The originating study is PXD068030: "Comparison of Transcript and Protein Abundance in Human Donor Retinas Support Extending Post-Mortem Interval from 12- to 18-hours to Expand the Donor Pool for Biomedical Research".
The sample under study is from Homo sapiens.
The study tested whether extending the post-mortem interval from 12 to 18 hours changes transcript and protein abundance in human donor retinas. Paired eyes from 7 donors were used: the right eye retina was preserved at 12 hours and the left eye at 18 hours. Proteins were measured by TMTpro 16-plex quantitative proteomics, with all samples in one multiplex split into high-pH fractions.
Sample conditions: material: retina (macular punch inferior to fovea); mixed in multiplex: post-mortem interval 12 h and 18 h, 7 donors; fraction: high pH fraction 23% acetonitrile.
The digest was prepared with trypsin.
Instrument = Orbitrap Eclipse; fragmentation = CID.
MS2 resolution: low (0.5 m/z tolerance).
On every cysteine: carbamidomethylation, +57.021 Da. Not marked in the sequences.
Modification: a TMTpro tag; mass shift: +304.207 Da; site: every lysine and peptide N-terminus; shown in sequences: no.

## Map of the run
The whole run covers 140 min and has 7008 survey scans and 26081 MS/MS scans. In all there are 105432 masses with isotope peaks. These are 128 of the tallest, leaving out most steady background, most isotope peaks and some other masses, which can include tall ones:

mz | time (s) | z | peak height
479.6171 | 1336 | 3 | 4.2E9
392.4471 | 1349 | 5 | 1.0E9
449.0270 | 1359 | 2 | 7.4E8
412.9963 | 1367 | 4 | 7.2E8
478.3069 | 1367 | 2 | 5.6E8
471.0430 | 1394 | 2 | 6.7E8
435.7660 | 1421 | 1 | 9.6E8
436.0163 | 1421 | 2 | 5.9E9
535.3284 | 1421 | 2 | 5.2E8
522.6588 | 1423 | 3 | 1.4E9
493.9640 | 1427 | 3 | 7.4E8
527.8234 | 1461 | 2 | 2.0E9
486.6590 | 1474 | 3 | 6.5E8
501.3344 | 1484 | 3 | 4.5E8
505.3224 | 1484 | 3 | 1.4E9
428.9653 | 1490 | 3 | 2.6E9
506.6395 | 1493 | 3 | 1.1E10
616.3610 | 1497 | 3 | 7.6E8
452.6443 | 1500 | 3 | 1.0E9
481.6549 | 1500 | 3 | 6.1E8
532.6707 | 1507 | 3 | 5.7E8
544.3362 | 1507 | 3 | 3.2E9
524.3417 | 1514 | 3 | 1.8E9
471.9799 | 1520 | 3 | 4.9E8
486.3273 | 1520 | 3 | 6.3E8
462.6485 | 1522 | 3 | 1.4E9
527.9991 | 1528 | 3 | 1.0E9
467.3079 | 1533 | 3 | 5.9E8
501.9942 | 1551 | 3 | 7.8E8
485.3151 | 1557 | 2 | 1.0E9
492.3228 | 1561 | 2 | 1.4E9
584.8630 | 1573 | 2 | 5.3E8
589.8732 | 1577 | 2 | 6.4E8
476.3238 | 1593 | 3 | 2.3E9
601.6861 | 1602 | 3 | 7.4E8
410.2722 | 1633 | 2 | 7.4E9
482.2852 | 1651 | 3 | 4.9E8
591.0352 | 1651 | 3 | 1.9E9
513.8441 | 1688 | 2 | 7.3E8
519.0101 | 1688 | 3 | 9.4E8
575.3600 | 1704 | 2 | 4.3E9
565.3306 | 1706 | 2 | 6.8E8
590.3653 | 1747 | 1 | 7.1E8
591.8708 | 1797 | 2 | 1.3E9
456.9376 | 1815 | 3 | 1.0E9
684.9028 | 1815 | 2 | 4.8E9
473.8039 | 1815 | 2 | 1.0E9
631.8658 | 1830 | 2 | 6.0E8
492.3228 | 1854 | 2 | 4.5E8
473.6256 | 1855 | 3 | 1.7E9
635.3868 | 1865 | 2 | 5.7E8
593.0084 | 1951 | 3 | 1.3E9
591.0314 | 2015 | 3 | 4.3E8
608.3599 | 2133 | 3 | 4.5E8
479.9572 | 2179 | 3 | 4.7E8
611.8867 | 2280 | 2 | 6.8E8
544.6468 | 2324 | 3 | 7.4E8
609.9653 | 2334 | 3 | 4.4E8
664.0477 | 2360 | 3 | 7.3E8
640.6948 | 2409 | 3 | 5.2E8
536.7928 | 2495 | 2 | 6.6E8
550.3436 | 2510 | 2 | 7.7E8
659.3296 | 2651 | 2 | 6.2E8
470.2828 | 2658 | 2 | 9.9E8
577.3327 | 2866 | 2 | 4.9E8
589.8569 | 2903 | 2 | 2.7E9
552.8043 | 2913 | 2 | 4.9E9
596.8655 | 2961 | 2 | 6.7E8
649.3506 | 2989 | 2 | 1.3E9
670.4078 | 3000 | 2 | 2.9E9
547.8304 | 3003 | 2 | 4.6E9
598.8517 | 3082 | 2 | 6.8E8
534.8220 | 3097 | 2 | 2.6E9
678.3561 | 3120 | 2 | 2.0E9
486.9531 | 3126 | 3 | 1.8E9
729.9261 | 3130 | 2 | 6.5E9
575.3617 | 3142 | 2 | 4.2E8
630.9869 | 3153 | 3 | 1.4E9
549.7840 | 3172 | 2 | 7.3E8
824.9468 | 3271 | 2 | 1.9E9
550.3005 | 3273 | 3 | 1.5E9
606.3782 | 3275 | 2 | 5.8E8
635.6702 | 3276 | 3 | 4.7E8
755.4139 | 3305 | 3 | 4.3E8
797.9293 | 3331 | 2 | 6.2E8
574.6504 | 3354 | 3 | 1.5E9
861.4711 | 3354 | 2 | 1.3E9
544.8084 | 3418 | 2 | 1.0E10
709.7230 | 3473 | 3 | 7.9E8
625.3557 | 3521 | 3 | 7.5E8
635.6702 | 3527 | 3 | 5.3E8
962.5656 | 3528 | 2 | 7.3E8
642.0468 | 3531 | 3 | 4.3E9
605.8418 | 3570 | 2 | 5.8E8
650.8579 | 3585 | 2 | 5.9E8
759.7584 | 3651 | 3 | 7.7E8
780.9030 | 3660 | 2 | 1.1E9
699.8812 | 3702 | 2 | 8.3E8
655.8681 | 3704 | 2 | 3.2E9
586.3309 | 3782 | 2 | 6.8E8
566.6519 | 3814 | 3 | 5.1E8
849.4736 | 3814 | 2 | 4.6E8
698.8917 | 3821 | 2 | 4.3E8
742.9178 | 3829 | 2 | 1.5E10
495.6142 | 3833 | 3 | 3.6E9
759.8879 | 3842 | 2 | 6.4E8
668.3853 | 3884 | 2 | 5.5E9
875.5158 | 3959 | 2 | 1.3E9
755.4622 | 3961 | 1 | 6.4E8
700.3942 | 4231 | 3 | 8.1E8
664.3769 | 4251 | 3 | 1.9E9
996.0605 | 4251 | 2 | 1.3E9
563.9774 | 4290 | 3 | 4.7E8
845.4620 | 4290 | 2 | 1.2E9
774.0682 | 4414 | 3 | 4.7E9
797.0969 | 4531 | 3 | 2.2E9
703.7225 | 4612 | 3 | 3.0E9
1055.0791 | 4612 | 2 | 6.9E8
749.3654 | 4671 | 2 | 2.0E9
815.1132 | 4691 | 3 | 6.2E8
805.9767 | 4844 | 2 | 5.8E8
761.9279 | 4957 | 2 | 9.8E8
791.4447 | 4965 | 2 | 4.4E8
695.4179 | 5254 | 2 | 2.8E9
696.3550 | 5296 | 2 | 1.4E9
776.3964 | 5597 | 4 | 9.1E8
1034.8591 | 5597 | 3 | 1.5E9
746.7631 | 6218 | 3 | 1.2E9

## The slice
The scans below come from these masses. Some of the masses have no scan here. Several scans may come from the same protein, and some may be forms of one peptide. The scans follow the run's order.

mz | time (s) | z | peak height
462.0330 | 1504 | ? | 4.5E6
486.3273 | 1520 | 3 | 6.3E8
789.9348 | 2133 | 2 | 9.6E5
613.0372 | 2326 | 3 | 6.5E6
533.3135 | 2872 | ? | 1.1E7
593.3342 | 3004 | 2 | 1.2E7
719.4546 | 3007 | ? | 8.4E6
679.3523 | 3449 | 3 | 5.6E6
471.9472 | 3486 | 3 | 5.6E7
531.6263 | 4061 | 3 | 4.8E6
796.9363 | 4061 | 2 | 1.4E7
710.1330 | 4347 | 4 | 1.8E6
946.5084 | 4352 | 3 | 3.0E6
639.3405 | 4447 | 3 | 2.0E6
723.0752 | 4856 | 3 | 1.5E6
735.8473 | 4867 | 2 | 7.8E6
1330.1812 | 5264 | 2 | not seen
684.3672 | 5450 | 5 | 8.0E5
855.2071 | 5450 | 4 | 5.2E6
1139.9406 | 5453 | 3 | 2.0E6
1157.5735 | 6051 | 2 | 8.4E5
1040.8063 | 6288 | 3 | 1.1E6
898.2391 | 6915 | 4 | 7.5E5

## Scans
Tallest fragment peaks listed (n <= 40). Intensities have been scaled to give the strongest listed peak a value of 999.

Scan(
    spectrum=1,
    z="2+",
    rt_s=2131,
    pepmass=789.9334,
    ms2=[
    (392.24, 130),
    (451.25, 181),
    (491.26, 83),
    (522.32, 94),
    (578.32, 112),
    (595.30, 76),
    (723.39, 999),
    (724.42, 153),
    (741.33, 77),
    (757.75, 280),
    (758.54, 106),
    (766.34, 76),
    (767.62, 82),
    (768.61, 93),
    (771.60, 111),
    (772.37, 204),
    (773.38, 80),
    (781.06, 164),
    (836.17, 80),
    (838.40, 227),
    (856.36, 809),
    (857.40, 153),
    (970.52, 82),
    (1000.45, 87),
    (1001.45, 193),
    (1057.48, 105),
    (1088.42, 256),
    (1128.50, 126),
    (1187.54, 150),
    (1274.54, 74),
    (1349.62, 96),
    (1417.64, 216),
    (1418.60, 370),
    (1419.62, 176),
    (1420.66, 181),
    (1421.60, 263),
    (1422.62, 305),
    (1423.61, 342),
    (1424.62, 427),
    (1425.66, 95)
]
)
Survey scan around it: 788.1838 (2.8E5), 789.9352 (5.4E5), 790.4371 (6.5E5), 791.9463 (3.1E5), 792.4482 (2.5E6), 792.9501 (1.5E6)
Peak assignments:
* 451.25 = y1 +K
* 522.32 = y2 +A
* 723.39 = y5 +GGS
* 1001.45 = y7 +YD
* 1088.42 = y8 +S
* 1187.54 = y9 +V
* 392.24 = b1 +S
* 491.26 = b2 +V
* 578.32 = b3 +S
* 741.33 = b4 +Y
* 856.36 = b5 +D
* 970.52 = b7 +GG
* 1057.48 = b8 +S
* 1128.50 = b9 +A
* 838.40 = y6 or b5-H2O
* 781.06 = p-H2O++
* 724.42 = y5 M+1
* 857.40 = b5 M+1
Top candidate: SVSYDGGSAK [99%]
Source protein: Carbonic anhydrase 3 (CA3, P07451)

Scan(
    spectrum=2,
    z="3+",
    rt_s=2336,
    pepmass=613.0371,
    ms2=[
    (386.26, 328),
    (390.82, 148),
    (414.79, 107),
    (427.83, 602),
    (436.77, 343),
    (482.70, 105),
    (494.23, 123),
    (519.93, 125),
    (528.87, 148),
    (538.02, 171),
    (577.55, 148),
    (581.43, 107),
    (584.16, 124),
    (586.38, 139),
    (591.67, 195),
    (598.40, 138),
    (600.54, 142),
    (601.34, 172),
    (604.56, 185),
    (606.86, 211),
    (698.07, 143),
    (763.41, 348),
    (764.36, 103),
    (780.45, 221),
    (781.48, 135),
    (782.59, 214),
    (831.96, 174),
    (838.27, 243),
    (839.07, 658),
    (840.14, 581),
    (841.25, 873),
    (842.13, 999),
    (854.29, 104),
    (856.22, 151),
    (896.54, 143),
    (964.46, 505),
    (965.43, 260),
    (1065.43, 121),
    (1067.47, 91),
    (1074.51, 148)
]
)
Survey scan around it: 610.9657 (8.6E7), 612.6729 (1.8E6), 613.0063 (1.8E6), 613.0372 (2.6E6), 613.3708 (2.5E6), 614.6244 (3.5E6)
Peak assignments: -
Top candidate: no reliable match

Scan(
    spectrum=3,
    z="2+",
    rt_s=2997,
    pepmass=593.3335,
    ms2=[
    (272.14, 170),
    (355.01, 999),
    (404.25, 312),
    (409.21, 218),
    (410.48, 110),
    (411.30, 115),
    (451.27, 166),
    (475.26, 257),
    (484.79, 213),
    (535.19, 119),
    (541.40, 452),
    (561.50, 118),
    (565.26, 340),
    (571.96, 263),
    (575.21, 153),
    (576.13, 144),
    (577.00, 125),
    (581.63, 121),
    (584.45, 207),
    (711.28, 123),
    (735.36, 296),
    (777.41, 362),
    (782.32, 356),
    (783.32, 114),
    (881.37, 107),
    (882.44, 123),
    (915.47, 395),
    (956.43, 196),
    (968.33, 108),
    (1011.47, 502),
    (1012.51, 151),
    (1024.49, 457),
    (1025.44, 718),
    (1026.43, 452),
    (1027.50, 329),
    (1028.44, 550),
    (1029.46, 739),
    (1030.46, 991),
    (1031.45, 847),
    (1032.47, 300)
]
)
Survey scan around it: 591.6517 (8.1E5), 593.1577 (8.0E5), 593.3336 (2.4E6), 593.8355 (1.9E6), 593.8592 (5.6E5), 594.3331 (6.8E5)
Peak assignments:
* 451.27 = y3 +FER
* 711.28 = y5 +PY
* 782.32 = y6 +A
* 404.25 = b1 +V
* 475.26 = b2 +A
* 735.36 = b4 +PY
* 882.44 = b5 +F
* 1011.47 = b6 +E
* 584.45 = p-H2O++
* 783.32 = y6 M+1
* 1012.51 = b6 M+1
Top candidate: VAPYFER [99%]
Source protein: ERO1-like protein beta (ERO1B, Q86YB8)

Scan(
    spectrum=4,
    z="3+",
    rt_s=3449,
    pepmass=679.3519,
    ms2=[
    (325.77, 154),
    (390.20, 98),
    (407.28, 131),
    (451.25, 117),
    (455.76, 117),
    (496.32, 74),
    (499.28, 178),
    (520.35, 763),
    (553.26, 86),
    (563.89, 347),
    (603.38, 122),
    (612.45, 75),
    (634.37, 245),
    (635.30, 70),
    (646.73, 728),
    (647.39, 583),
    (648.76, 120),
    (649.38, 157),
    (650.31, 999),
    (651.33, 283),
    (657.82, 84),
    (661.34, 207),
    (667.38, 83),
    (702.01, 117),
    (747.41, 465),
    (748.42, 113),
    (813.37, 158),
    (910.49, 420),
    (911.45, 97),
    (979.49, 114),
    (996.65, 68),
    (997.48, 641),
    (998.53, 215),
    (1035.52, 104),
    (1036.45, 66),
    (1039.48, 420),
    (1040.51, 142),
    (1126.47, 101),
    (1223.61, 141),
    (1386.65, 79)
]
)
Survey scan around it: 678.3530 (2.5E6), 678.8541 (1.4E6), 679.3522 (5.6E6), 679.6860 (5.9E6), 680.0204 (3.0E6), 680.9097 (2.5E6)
Peak assignments:
* 496.32 = y4
* 553.26 = y5 +G
* 650.31 = y6 +P
* 325.77 = y6++
* 813.37 = y7 +Y
* 407.28 = y7++
* 1039.48 = y9 +PE
* 520.35 = y9++
* 1126.47 = y10 +S
* 563.89 = y10++
* 702.01 = y12++ +LY
* 634.37 = b3 +LTD
* 747.41 = b4 +L
* 910.49 = b5 +Y
* 455.76 = b5++
* 997.48 = b6 +S
* 499.28 = b6++
* 1223.61 = b8 +PE
* 612.45 = b8++
* 1386.65 = b9 +Y
* 979.49 = b6-H2O
* 603.38 = b8-H2O++
* 390.20 = a1
* 635.30 = b3 M+1
* 651.33 = y6 M+1
* 748.42 = b4 M+1
* 911.45 = b5 M+1
* 998.53 = b6 M+1
* 1040.51 = y9 M+1
Top candidate: LTDLYSPEYPGPSHR [99%]
Source protein: Septin-7 (SEPTIN7, Q16181)

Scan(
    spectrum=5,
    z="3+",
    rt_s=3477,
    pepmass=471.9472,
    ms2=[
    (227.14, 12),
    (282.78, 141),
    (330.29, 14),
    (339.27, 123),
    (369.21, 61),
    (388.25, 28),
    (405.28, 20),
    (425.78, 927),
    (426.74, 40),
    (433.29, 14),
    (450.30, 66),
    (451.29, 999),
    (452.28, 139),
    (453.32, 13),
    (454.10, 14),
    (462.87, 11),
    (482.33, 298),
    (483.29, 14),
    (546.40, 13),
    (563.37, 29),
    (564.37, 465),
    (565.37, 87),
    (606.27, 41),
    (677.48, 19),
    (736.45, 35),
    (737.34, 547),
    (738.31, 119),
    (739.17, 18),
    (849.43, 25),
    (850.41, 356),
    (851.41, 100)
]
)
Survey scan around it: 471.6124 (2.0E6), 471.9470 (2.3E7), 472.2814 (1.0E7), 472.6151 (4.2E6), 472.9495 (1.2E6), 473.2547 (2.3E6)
Peak assignments:
* 451.29 = y1 +K
* 564.37 = y2 +I
* 282.78 = y2++
* 677.48 = y3 +L
* 339.27 = y3++
* 849.43 = y5 +DG
* 737.34 = b4
* 369.21 = b4++
* 850.41 = b5 +L
* 482.33 = b6++ +I
* 452.28 = y1 M+1
* 738.31 = b4 M+1
* 851.41 = b5 M+1
Top candidate: MEDGLIK [65%]; else DDAMLLK [30%]
Source protein: Dihydropyrimidinase-related protein 3 (DPYSL3, Q14195) (or a close relative), if the peptide is right

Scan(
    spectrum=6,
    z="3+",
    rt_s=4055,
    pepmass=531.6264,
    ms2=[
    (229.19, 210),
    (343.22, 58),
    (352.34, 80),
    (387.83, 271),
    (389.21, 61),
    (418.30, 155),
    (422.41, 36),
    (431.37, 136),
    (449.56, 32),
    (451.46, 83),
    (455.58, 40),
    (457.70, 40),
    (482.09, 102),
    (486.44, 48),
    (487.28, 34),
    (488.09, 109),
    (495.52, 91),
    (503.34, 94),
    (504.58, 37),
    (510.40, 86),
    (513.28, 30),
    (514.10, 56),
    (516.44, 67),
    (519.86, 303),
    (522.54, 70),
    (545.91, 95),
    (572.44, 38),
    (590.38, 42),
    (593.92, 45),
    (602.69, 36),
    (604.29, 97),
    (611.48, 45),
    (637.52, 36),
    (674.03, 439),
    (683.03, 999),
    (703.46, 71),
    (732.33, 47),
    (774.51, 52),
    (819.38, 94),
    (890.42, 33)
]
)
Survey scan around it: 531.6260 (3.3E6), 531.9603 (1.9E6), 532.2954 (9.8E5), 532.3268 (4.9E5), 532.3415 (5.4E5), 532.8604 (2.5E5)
Peak assignments:
* 229.19 = y2 +PL
* 389.21 = y3 +C
* 503.34 = y4 +N
* 604.29 = y5 +T
* 732.33 = y6 +Q
* 819.38 = y7 +S
* 890.42 = y8 +A
* 590.38 = b3 +AIT
* 703.46 = b4 +I
* 774.51 = b5 +A
* 387.83 = b5++
* 431.37 = b6++ +S
* 495.52 = b7++ +Q
* 545.91 = b8++ +T
* 683.03 = b10++ +NC
* 572.44 = b3-H2O
* 422.41 = b6-H2O++
* 486.44 = b7-H2O++
* 593.92 = b9-H2O++
* 674.03 = b10-H2O++
Top candidate: AITIASQTNCPL [90%]
Source protein: Dihydropyrimidinase-related protein 3 (DPYSL3, Q14195)

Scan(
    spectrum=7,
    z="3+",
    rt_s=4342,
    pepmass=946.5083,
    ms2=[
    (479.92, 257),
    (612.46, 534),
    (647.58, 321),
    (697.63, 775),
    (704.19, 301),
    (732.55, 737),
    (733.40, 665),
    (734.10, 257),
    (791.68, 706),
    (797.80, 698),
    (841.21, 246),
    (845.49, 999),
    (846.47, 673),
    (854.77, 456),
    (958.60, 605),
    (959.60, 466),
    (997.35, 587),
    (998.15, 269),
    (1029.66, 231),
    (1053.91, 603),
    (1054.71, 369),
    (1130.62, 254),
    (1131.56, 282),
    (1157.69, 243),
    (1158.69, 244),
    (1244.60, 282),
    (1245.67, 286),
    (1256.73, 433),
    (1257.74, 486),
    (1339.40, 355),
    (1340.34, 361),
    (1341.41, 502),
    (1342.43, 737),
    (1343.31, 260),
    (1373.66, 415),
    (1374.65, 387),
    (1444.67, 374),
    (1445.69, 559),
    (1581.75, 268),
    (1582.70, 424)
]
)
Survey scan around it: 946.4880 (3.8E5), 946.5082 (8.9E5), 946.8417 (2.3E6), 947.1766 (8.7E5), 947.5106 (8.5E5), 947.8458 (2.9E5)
Peak assignments:
* 1130.62 = y10
* 1244.60 = y11 +N
* 1373.66 = y12 +E
* 1444.67 = y13 +A
* 1581.75 = y14 +H
* 791.68 = y14++
* 841.21 = y15++ +V
* 1029.66 = b8
* 1157.69 = b9 +Q
* 1256.73 = b10 +V
* 697.63 = b11++ +H
* 797.80 = b13++ +AE
* 854.77 = b14++ +N
* 1053.91 = b18++
* 479.92 = y8++ or b7++
* 845.49 = y7 or b6
* 958.60 = b7 or y8
* 997.35 = y18++ or b17++
* 1374.65 = y12 M+1
Top candidate: LGELGAIAQVHAENGDIIAQEQTR [99%]
Source protein: Dihydropyrimidinase-related protein 3 (DPYSL3, Q14195)

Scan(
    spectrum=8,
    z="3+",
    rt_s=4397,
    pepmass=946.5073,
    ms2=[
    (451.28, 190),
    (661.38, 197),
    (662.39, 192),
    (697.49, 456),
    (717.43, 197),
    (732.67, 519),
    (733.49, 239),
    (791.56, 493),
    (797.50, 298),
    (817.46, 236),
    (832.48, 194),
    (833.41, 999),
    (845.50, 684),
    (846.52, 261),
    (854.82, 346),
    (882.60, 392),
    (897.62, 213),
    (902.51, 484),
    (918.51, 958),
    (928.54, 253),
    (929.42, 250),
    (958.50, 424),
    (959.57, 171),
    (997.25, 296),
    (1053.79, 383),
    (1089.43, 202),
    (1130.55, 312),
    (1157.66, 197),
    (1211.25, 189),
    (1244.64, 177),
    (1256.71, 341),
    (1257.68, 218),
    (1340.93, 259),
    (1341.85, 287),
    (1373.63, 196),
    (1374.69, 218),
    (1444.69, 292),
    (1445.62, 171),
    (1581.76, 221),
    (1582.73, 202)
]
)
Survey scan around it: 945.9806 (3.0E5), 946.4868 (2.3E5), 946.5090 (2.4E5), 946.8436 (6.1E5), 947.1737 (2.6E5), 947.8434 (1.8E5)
Same precursor as scan 7. Shared peaks include scan 7's b14++, b18++, y10, y11, y12, y13, y14 and y14++.
Peak assignments:
* 661.38 = y5
* 958.50 = y8 +IIA
* 1130.55 = y10 +GD
* 1244.64 = y11 +N
* 1373.63 = y12 +E
* 1444.69 = y13 +A
* 1581.76 = y14 +H
* 791.56 = y14++
* 717.43 = b4
* 1157.66 = b9
* 1256.71 = b10 +V
* 697.49 = b11++ +H
* 732.67 = b12++ +A
* 797.50 = b13++ +E
* 854.82 = b14++ +N
* 1053.79 = b18++
* 1089.43 = b19++ +A
* 817.46 = a6
* 845.50 = b6 or y7
* 997.25 = b17++ or y18++
* 959.57 = y8 M+1
* 1257.68 = b10 M+1
* 1445.62 = y13 M+1
* 1582.73 = y14 M+1
Top candidate: LGELGAIAQVHAENGDIIAQEQTR [99%]
Source protein: Dihydropyrimidinase-related protein 3 (DPYSL3, Q14195)

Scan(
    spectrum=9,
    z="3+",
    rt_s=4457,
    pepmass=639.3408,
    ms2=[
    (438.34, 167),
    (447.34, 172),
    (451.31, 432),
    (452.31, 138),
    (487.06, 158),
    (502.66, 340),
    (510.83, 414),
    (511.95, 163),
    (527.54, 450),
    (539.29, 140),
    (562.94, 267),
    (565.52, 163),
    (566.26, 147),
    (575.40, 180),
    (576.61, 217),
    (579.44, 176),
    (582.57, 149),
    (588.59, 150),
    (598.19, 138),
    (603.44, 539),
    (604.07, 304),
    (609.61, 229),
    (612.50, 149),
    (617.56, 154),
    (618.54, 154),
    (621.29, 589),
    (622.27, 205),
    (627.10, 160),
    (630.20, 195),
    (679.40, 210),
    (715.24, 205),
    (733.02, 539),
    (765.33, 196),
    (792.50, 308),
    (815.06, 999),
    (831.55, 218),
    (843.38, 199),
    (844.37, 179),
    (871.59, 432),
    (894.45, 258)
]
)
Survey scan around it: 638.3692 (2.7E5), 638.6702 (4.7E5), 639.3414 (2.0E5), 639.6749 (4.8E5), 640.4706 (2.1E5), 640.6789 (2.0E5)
Peak assignments:
* 765.33 = y6
* 894.45 = y7 +E
* 562.94 = y9++ +TE
* 679.40 = b3 +NLF
* 792.50 = b4 +I
* 576.61 = b7++ +TEE
* 815.06 = b11++
* 871.59 = b12++ +L
Top candidate: NLFITEEDYQALR [70%]
Source protein: Clathrin heavy chain 1 (CLTC, Q00610), if the peptide is right

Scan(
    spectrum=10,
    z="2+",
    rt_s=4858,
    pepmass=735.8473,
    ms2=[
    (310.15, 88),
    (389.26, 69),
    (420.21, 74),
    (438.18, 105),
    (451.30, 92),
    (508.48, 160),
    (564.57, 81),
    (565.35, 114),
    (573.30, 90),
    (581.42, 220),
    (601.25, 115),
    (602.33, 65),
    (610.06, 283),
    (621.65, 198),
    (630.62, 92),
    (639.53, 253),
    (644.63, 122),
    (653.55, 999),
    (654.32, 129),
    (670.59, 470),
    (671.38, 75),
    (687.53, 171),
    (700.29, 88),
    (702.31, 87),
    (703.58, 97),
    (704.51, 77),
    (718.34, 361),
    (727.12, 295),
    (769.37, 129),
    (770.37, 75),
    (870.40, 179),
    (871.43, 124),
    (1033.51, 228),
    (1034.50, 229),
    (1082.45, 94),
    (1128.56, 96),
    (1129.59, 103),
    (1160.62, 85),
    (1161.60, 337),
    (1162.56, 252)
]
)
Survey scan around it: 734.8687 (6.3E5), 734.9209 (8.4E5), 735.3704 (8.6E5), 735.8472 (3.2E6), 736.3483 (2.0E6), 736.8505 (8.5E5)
Peak assignments:
* 310.15 = y3 +GSF
* 438.18 = y4 +Q
* 601.25 = y5 +Y
* 702.31 = y6 +T
* 769.37 = b3 +DYW
* 870.40 = b4 +T
* 1033.51 = b5 +Y
* 1161.60 = b6 +Q
* 565.35 = b2-H2O
* 727.12 = p-H2O++
* 770.37 = b3 M+1
* 871.43 = b4 M+1
* 1162.56 = b6 M+1
Top candidate: DYWTYQGSF [99%]
Source protein: Carbonic anhydrase 3 (CA3, P07451)

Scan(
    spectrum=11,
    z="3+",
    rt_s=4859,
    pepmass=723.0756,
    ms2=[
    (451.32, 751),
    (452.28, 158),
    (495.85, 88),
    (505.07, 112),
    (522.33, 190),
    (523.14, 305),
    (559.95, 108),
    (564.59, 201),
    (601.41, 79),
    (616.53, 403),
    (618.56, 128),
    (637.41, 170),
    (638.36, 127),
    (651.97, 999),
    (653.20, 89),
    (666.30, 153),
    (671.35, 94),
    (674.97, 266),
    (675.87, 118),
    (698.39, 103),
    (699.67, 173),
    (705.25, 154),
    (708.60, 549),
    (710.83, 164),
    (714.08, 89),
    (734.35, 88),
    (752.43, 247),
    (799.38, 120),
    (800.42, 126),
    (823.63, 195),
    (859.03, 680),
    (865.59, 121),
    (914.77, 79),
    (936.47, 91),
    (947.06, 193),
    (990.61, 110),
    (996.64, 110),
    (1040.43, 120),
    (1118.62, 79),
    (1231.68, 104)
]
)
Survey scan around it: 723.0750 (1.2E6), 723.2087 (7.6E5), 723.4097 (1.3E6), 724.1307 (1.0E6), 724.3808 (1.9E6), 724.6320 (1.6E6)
Peak assignments:
* 451.32 = y1 +K
* 522.33 = y2 +A
* 637.41 = y3 +D
* 752.43 = y4 +D
* 865.59 = y5 +L
* 936.47 = y6 +A
* 990.61 = b6
* 1118.62 = b7 +Q
* 559.95 = b7++
* 1231.68 = b8 +I
* 616.53 = b8++
* 651.97 = b9++ +A
* 708.60 = b10++ +L
* 823.63 = b12++ +DD
* 859.03 = b13++ +A
* 452.28 = y1 M+1
Top candidate: ITENDIQIALDDAK [99%]
Source protein: Apolipoprotein B-100 (APOB, P04114)

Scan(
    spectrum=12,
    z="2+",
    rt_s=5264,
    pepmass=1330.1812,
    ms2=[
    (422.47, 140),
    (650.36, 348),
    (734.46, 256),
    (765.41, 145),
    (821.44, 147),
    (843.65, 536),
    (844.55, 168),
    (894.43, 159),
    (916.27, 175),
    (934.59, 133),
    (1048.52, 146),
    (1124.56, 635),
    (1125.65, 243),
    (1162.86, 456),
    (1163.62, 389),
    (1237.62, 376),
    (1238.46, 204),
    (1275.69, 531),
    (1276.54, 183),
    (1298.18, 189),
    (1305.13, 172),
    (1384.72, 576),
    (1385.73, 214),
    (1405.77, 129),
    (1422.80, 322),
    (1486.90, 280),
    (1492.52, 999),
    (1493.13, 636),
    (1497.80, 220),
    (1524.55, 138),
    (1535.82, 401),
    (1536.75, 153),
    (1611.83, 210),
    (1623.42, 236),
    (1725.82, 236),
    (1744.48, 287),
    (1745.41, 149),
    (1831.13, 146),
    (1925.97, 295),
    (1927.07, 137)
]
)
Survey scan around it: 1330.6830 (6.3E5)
Peak assignments:
* 650.36 = y5
* 765.41 = y6 +D
* 894.43 = y7 +E
* 1124.56 = y9 +TE
* 1237.62 = y10 +I
* 1384.72 = y11 +F
* 1497.80 = y12 +L
* 1611.83 = y13 +N
* 1725.82 = y14 +N
* 1925.97 = y16 +SL
* 734.46 = b4
* 821.44 = b5 +S
* 934.59 = b6 +L
* 1048.52 = b7 +N
* 1275.69 = b9 +NL
* 1422.80 = b10 +F
* 1535.82 = b11 +I
* 1405.77 = b10-NH3
* 1125.65 = y9 M+1
* 1238.46 = y10 M+1
* 1276.54 = b9 M+1
* 1385.73 = y11 M+1
* 1536.75 = b11 M+1
* 1927.07 = y16 M+1
Top candidate: SVNESLNNLFITEEDYQALR [99%]
Source protein: Clathrin heavy chain 1 (CLTC, Q00610)

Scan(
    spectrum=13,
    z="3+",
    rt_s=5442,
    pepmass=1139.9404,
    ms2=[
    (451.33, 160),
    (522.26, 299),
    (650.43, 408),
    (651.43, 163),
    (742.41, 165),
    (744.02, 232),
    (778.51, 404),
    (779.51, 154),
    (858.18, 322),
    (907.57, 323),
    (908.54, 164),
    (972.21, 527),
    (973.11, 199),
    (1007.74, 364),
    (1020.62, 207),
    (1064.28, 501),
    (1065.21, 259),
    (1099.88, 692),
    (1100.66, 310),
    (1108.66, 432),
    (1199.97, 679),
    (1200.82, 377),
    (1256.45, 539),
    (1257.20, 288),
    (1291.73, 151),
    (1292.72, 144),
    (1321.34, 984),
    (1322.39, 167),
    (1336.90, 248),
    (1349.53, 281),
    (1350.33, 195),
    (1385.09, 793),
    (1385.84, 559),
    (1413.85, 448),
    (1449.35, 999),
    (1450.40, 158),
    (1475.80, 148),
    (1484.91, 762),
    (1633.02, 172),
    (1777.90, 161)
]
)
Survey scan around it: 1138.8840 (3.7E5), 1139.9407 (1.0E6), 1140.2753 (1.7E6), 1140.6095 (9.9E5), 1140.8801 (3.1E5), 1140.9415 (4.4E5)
Peak assignments:
* 451.33 = y1 +K
* 522.26 = y2 +A
* 650.43 = y4 +GA
* 778.51 = y6 +GA
* 907.57 = y7 +E
* 1020.62 = y8 +I
* 1291.73 = y11 +AAE
* 1475.80 = y13 +AL
* 1449.35 = y23++
* 744.02 = b8++
* 858.18 = b10++ +ID
* 972.21 = b12++ +LD
* 1007.74 = b13++ +A
* 1064.28 = b14++ +L
* 1099.88 = b15++ +A
* 1199.97 = b17++ +AE
* 1256.45 = b18++ +I
* 1349.53 = b20++ +EG
* 1385.09 = b21++ +A
* 651.43 = y4 M+1
* 779.51 = y6 M+1
* 908.54 = y7 M+1
* 1292.72 = y11 M+1
Top candidate: SEDSTKDDIDLDALAAEIEGAGAAK [99%]
Source protein: Eukaryotic translation initiation factor 5B (EIF5B, O60841)

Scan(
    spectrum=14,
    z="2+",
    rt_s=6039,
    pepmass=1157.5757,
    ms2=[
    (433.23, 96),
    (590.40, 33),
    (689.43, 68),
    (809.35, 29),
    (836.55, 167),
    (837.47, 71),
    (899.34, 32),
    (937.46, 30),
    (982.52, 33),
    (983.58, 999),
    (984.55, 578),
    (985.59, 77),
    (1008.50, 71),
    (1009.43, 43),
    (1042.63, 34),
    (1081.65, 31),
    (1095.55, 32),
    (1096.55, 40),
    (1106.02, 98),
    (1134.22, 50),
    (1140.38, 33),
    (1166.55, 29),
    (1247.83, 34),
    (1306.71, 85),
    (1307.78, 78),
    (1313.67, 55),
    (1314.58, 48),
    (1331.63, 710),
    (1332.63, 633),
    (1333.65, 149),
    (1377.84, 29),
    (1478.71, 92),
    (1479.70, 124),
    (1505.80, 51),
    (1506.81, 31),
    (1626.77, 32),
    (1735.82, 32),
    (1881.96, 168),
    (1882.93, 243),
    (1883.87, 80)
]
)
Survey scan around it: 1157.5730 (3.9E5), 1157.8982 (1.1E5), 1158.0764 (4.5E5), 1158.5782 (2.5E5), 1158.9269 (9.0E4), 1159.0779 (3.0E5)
Peak assignments:
* 433.23 = y4
* 809.35 = y7 +NDF
* 937.46 = y8 +Q
* 1008.50 = y9 +A
* 1331.63 = y12 +PPE
* 1478.71 = y13 +F
* 590.40 = b3 +AVD
* 689.43 = b4 +V
* 836.55 = b5 +F
* 983.58 = b6 +F
* 1306.71 = b9 +PPE
* 1377.84 = b10 +A
* 1505.80 = b11 +Q
* 1881.96 = b14 +NDF
* 1313.67 = y12-H2O
* 837.47 = b5 M+1
* 984.55 = b6 M+1
* 1009.43 = y9 M+1
* 1307.78 = b9 M+1
* 1332.63 = y12 M+1
* 1506.81 = b11 M+1
Top candidate: AVDVFFPPEAQNDFPVAM[+15.9949] [75%]; else AVDVFFPPEAQNDFP[+15.9949]VAM [15%]
Source protein: Clathrin heavy chain 1 (CLTC, Q00610) (or a close relative)

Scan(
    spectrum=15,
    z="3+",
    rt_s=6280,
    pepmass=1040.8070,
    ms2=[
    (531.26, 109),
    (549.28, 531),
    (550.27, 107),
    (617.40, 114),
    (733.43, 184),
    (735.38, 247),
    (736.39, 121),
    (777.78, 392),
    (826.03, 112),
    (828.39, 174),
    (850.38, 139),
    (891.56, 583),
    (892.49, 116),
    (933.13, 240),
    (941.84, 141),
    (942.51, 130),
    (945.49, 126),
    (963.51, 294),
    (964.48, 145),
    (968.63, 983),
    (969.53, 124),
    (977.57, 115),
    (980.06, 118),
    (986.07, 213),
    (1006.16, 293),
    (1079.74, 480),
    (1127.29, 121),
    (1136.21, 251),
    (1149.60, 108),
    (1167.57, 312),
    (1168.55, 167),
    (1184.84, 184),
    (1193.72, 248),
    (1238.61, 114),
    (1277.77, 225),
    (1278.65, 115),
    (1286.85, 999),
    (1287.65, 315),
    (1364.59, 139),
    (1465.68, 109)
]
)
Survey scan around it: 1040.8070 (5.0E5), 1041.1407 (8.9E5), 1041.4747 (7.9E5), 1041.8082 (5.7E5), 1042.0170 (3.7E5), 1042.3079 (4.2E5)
Peak assignments:
* 549.28 = y5
* 735.38 = y6 +W
* 850.38 = y7 +D
* 963.51 = y8 +L
* 1167.57 = y10 +GF
* 1238.61 = y11 +A
* 617.40 = b3 +QAI
* 1364.59 = b9
* 1465.68 = b10 +T
* 733.43 = b10++
* 826.03 = b12++ +GQ
* 891.56 = b13++ +M
* 941.84 = b14++ +T
* 977.57 = b15++ +A
* 1006.16 = b16++ +G
* 1079.74 = b17++ +F
* 1136.21 = b18++ +L
* 1193.72 = b19++ +D
* 1286.85 = b20++ +W
* 531.26 = y5-H2O
* 1149.60 = y10-H2O
* 933.13 = b14-H2O++
* 968.63 = b15-H2O++
* 1277.77 = b20-H2O++
* 945.49 = b6-NH3 or y8-H2O
* 550.27 = y5 M+1
* 736.39 = y6 M+1
* 964.48 = y8 M+1
* 1168.55 = y10 M+1
Top candidate: QAIDDDCNQTGQMTAGFLDWPQGTF [90%]
Source protein: Electron transfer flavoprotein subunit beta (ETFB, P38117)

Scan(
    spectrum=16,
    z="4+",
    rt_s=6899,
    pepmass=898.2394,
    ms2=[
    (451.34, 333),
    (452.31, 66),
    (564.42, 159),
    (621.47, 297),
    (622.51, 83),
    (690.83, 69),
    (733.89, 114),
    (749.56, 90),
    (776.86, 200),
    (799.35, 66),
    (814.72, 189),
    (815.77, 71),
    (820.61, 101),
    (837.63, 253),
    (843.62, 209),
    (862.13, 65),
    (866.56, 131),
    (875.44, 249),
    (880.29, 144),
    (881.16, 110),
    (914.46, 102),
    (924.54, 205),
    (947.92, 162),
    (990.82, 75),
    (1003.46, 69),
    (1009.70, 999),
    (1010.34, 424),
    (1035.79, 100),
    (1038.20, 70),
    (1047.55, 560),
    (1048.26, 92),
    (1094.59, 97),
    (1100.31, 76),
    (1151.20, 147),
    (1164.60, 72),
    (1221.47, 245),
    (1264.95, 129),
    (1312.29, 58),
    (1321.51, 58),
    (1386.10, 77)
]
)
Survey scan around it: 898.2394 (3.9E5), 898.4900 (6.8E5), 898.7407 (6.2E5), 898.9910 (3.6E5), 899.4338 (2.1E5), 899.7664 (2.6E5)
Peak assignments:
* 451.34 = y1 +K
* 564.42 = y2 +I
* 621.47 = y3 +G
* 749.56 = y4 +Q
* 820.61 = y5 +A
* 914.46 = b10++
* 1035.79 = b12++ +EL
* 1100.31 = b13++ +E
* 1164.60 = b14++ +E
* 1221.47 = b15++ +L
* 1264.95 = b16++ +S
* 1321.51 = b17++ +L
* 1386.10 = b18++ +E
* 1312.29 = b17-H2O++
* 452.31 = y1 M+1
* 622.51 = y3 M+1
Top candidate: QDFDEDDILKELEELSLEAQGIK [99%]
Source protein: Eukaryotic translation initiation factor 5B (EIF5B, O60841)

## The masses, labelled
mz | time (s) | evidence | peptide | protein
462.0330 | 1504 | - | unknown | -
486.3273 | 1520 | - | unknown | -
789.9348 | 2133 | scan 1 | SVSYDGGSAK | CA3
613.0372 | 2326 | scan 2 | unknown | -
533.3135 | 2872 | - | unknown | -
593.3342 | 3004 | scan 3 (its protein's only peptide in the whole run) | VAPYFER | ERO1B (rests on one peptide)
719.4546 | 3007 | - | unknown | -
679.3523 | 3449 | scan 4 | LTDLYSPEYPGPSHR | SEPTIN7
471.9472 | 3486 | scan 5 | MEDGLIK (uncertain) | DPYSL3 (or a close relative), if the peptide is right
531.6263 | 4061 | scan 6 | AITIASQTNCPL | DPYSL3
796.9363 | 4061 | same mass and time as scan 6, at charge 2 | AITIASQTNCPL | DPYSL3
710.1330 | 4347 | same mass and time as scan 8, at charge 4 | LGELGAIAQVHAENGDIIAQEQTR | DPYSL3
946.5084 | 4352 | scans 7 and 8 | LGELGAIAQVHAENGDIIAQEQTR | DPYSL3
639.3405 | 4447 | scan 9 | NLFITEEDYQALR (uncertain) | CLTC, if the peptide is right
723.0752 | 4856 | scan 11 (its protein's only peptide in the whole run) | ITENDIQIALDDAK | APOB (rests on one peptide)
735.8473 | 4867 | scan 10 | DYWTYQGSF | CA3
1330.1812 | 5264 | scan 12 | SVNESLNNLFITEEDYQALR | CLTC
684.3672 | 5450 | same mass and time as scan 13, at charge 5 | SEDSTKDDIDLDALAAEIEGAGAAK | EIF5B
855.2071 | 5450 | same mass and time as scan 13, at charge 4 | SEDSTKDDIDLDALAAEIEGAGAAK | EIF5B
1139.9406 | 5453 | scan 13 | SEDSTKDDIDLDALAAEIEGAGAAK | EIF5B
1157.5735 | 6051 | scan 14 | AVDVFFPPEAQNDFPVAM[+15.9949] (site uncertain) | CLTC (or a close relative)
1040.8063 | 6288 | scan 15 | QAIDDDCNQTGQMTAGFLDWPQGTF | ETFB
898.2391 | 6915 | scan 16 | QDFDEDDILKELEELSLEAQGIK | EIF5B

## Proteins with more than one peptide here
- Scans 1 and 10: 2 peptides of Carbonic anhydrase 3 (CA3, P07451). These scans cover residues 48-57 and 189-197 of its 260 residues.
- Scans 6, 7 and 8: 2 peptides of Dihydropyrimidinase-related protein 3 (DPYSL3, Q14195). These scans cover residues 188-211 and 239-250 of its 570 residues. Scan 5 may belong here too.
- Scans 12 and 14: 2 peptides of Clathrin heavy chain 1 (CLTC, Q00610). These scans cover residues 247-264 and 1462-1481 of its 1675 residues. 1 of the peptides could also come from a close relative. Scan 9 may belong here too.
- Scans 13 and 16: 2 peptides of Eukaryotic translation initiation factor 5B (EIF5B, O60841). These scans cover residues 9-33 and 51-73 of its 1220 residues.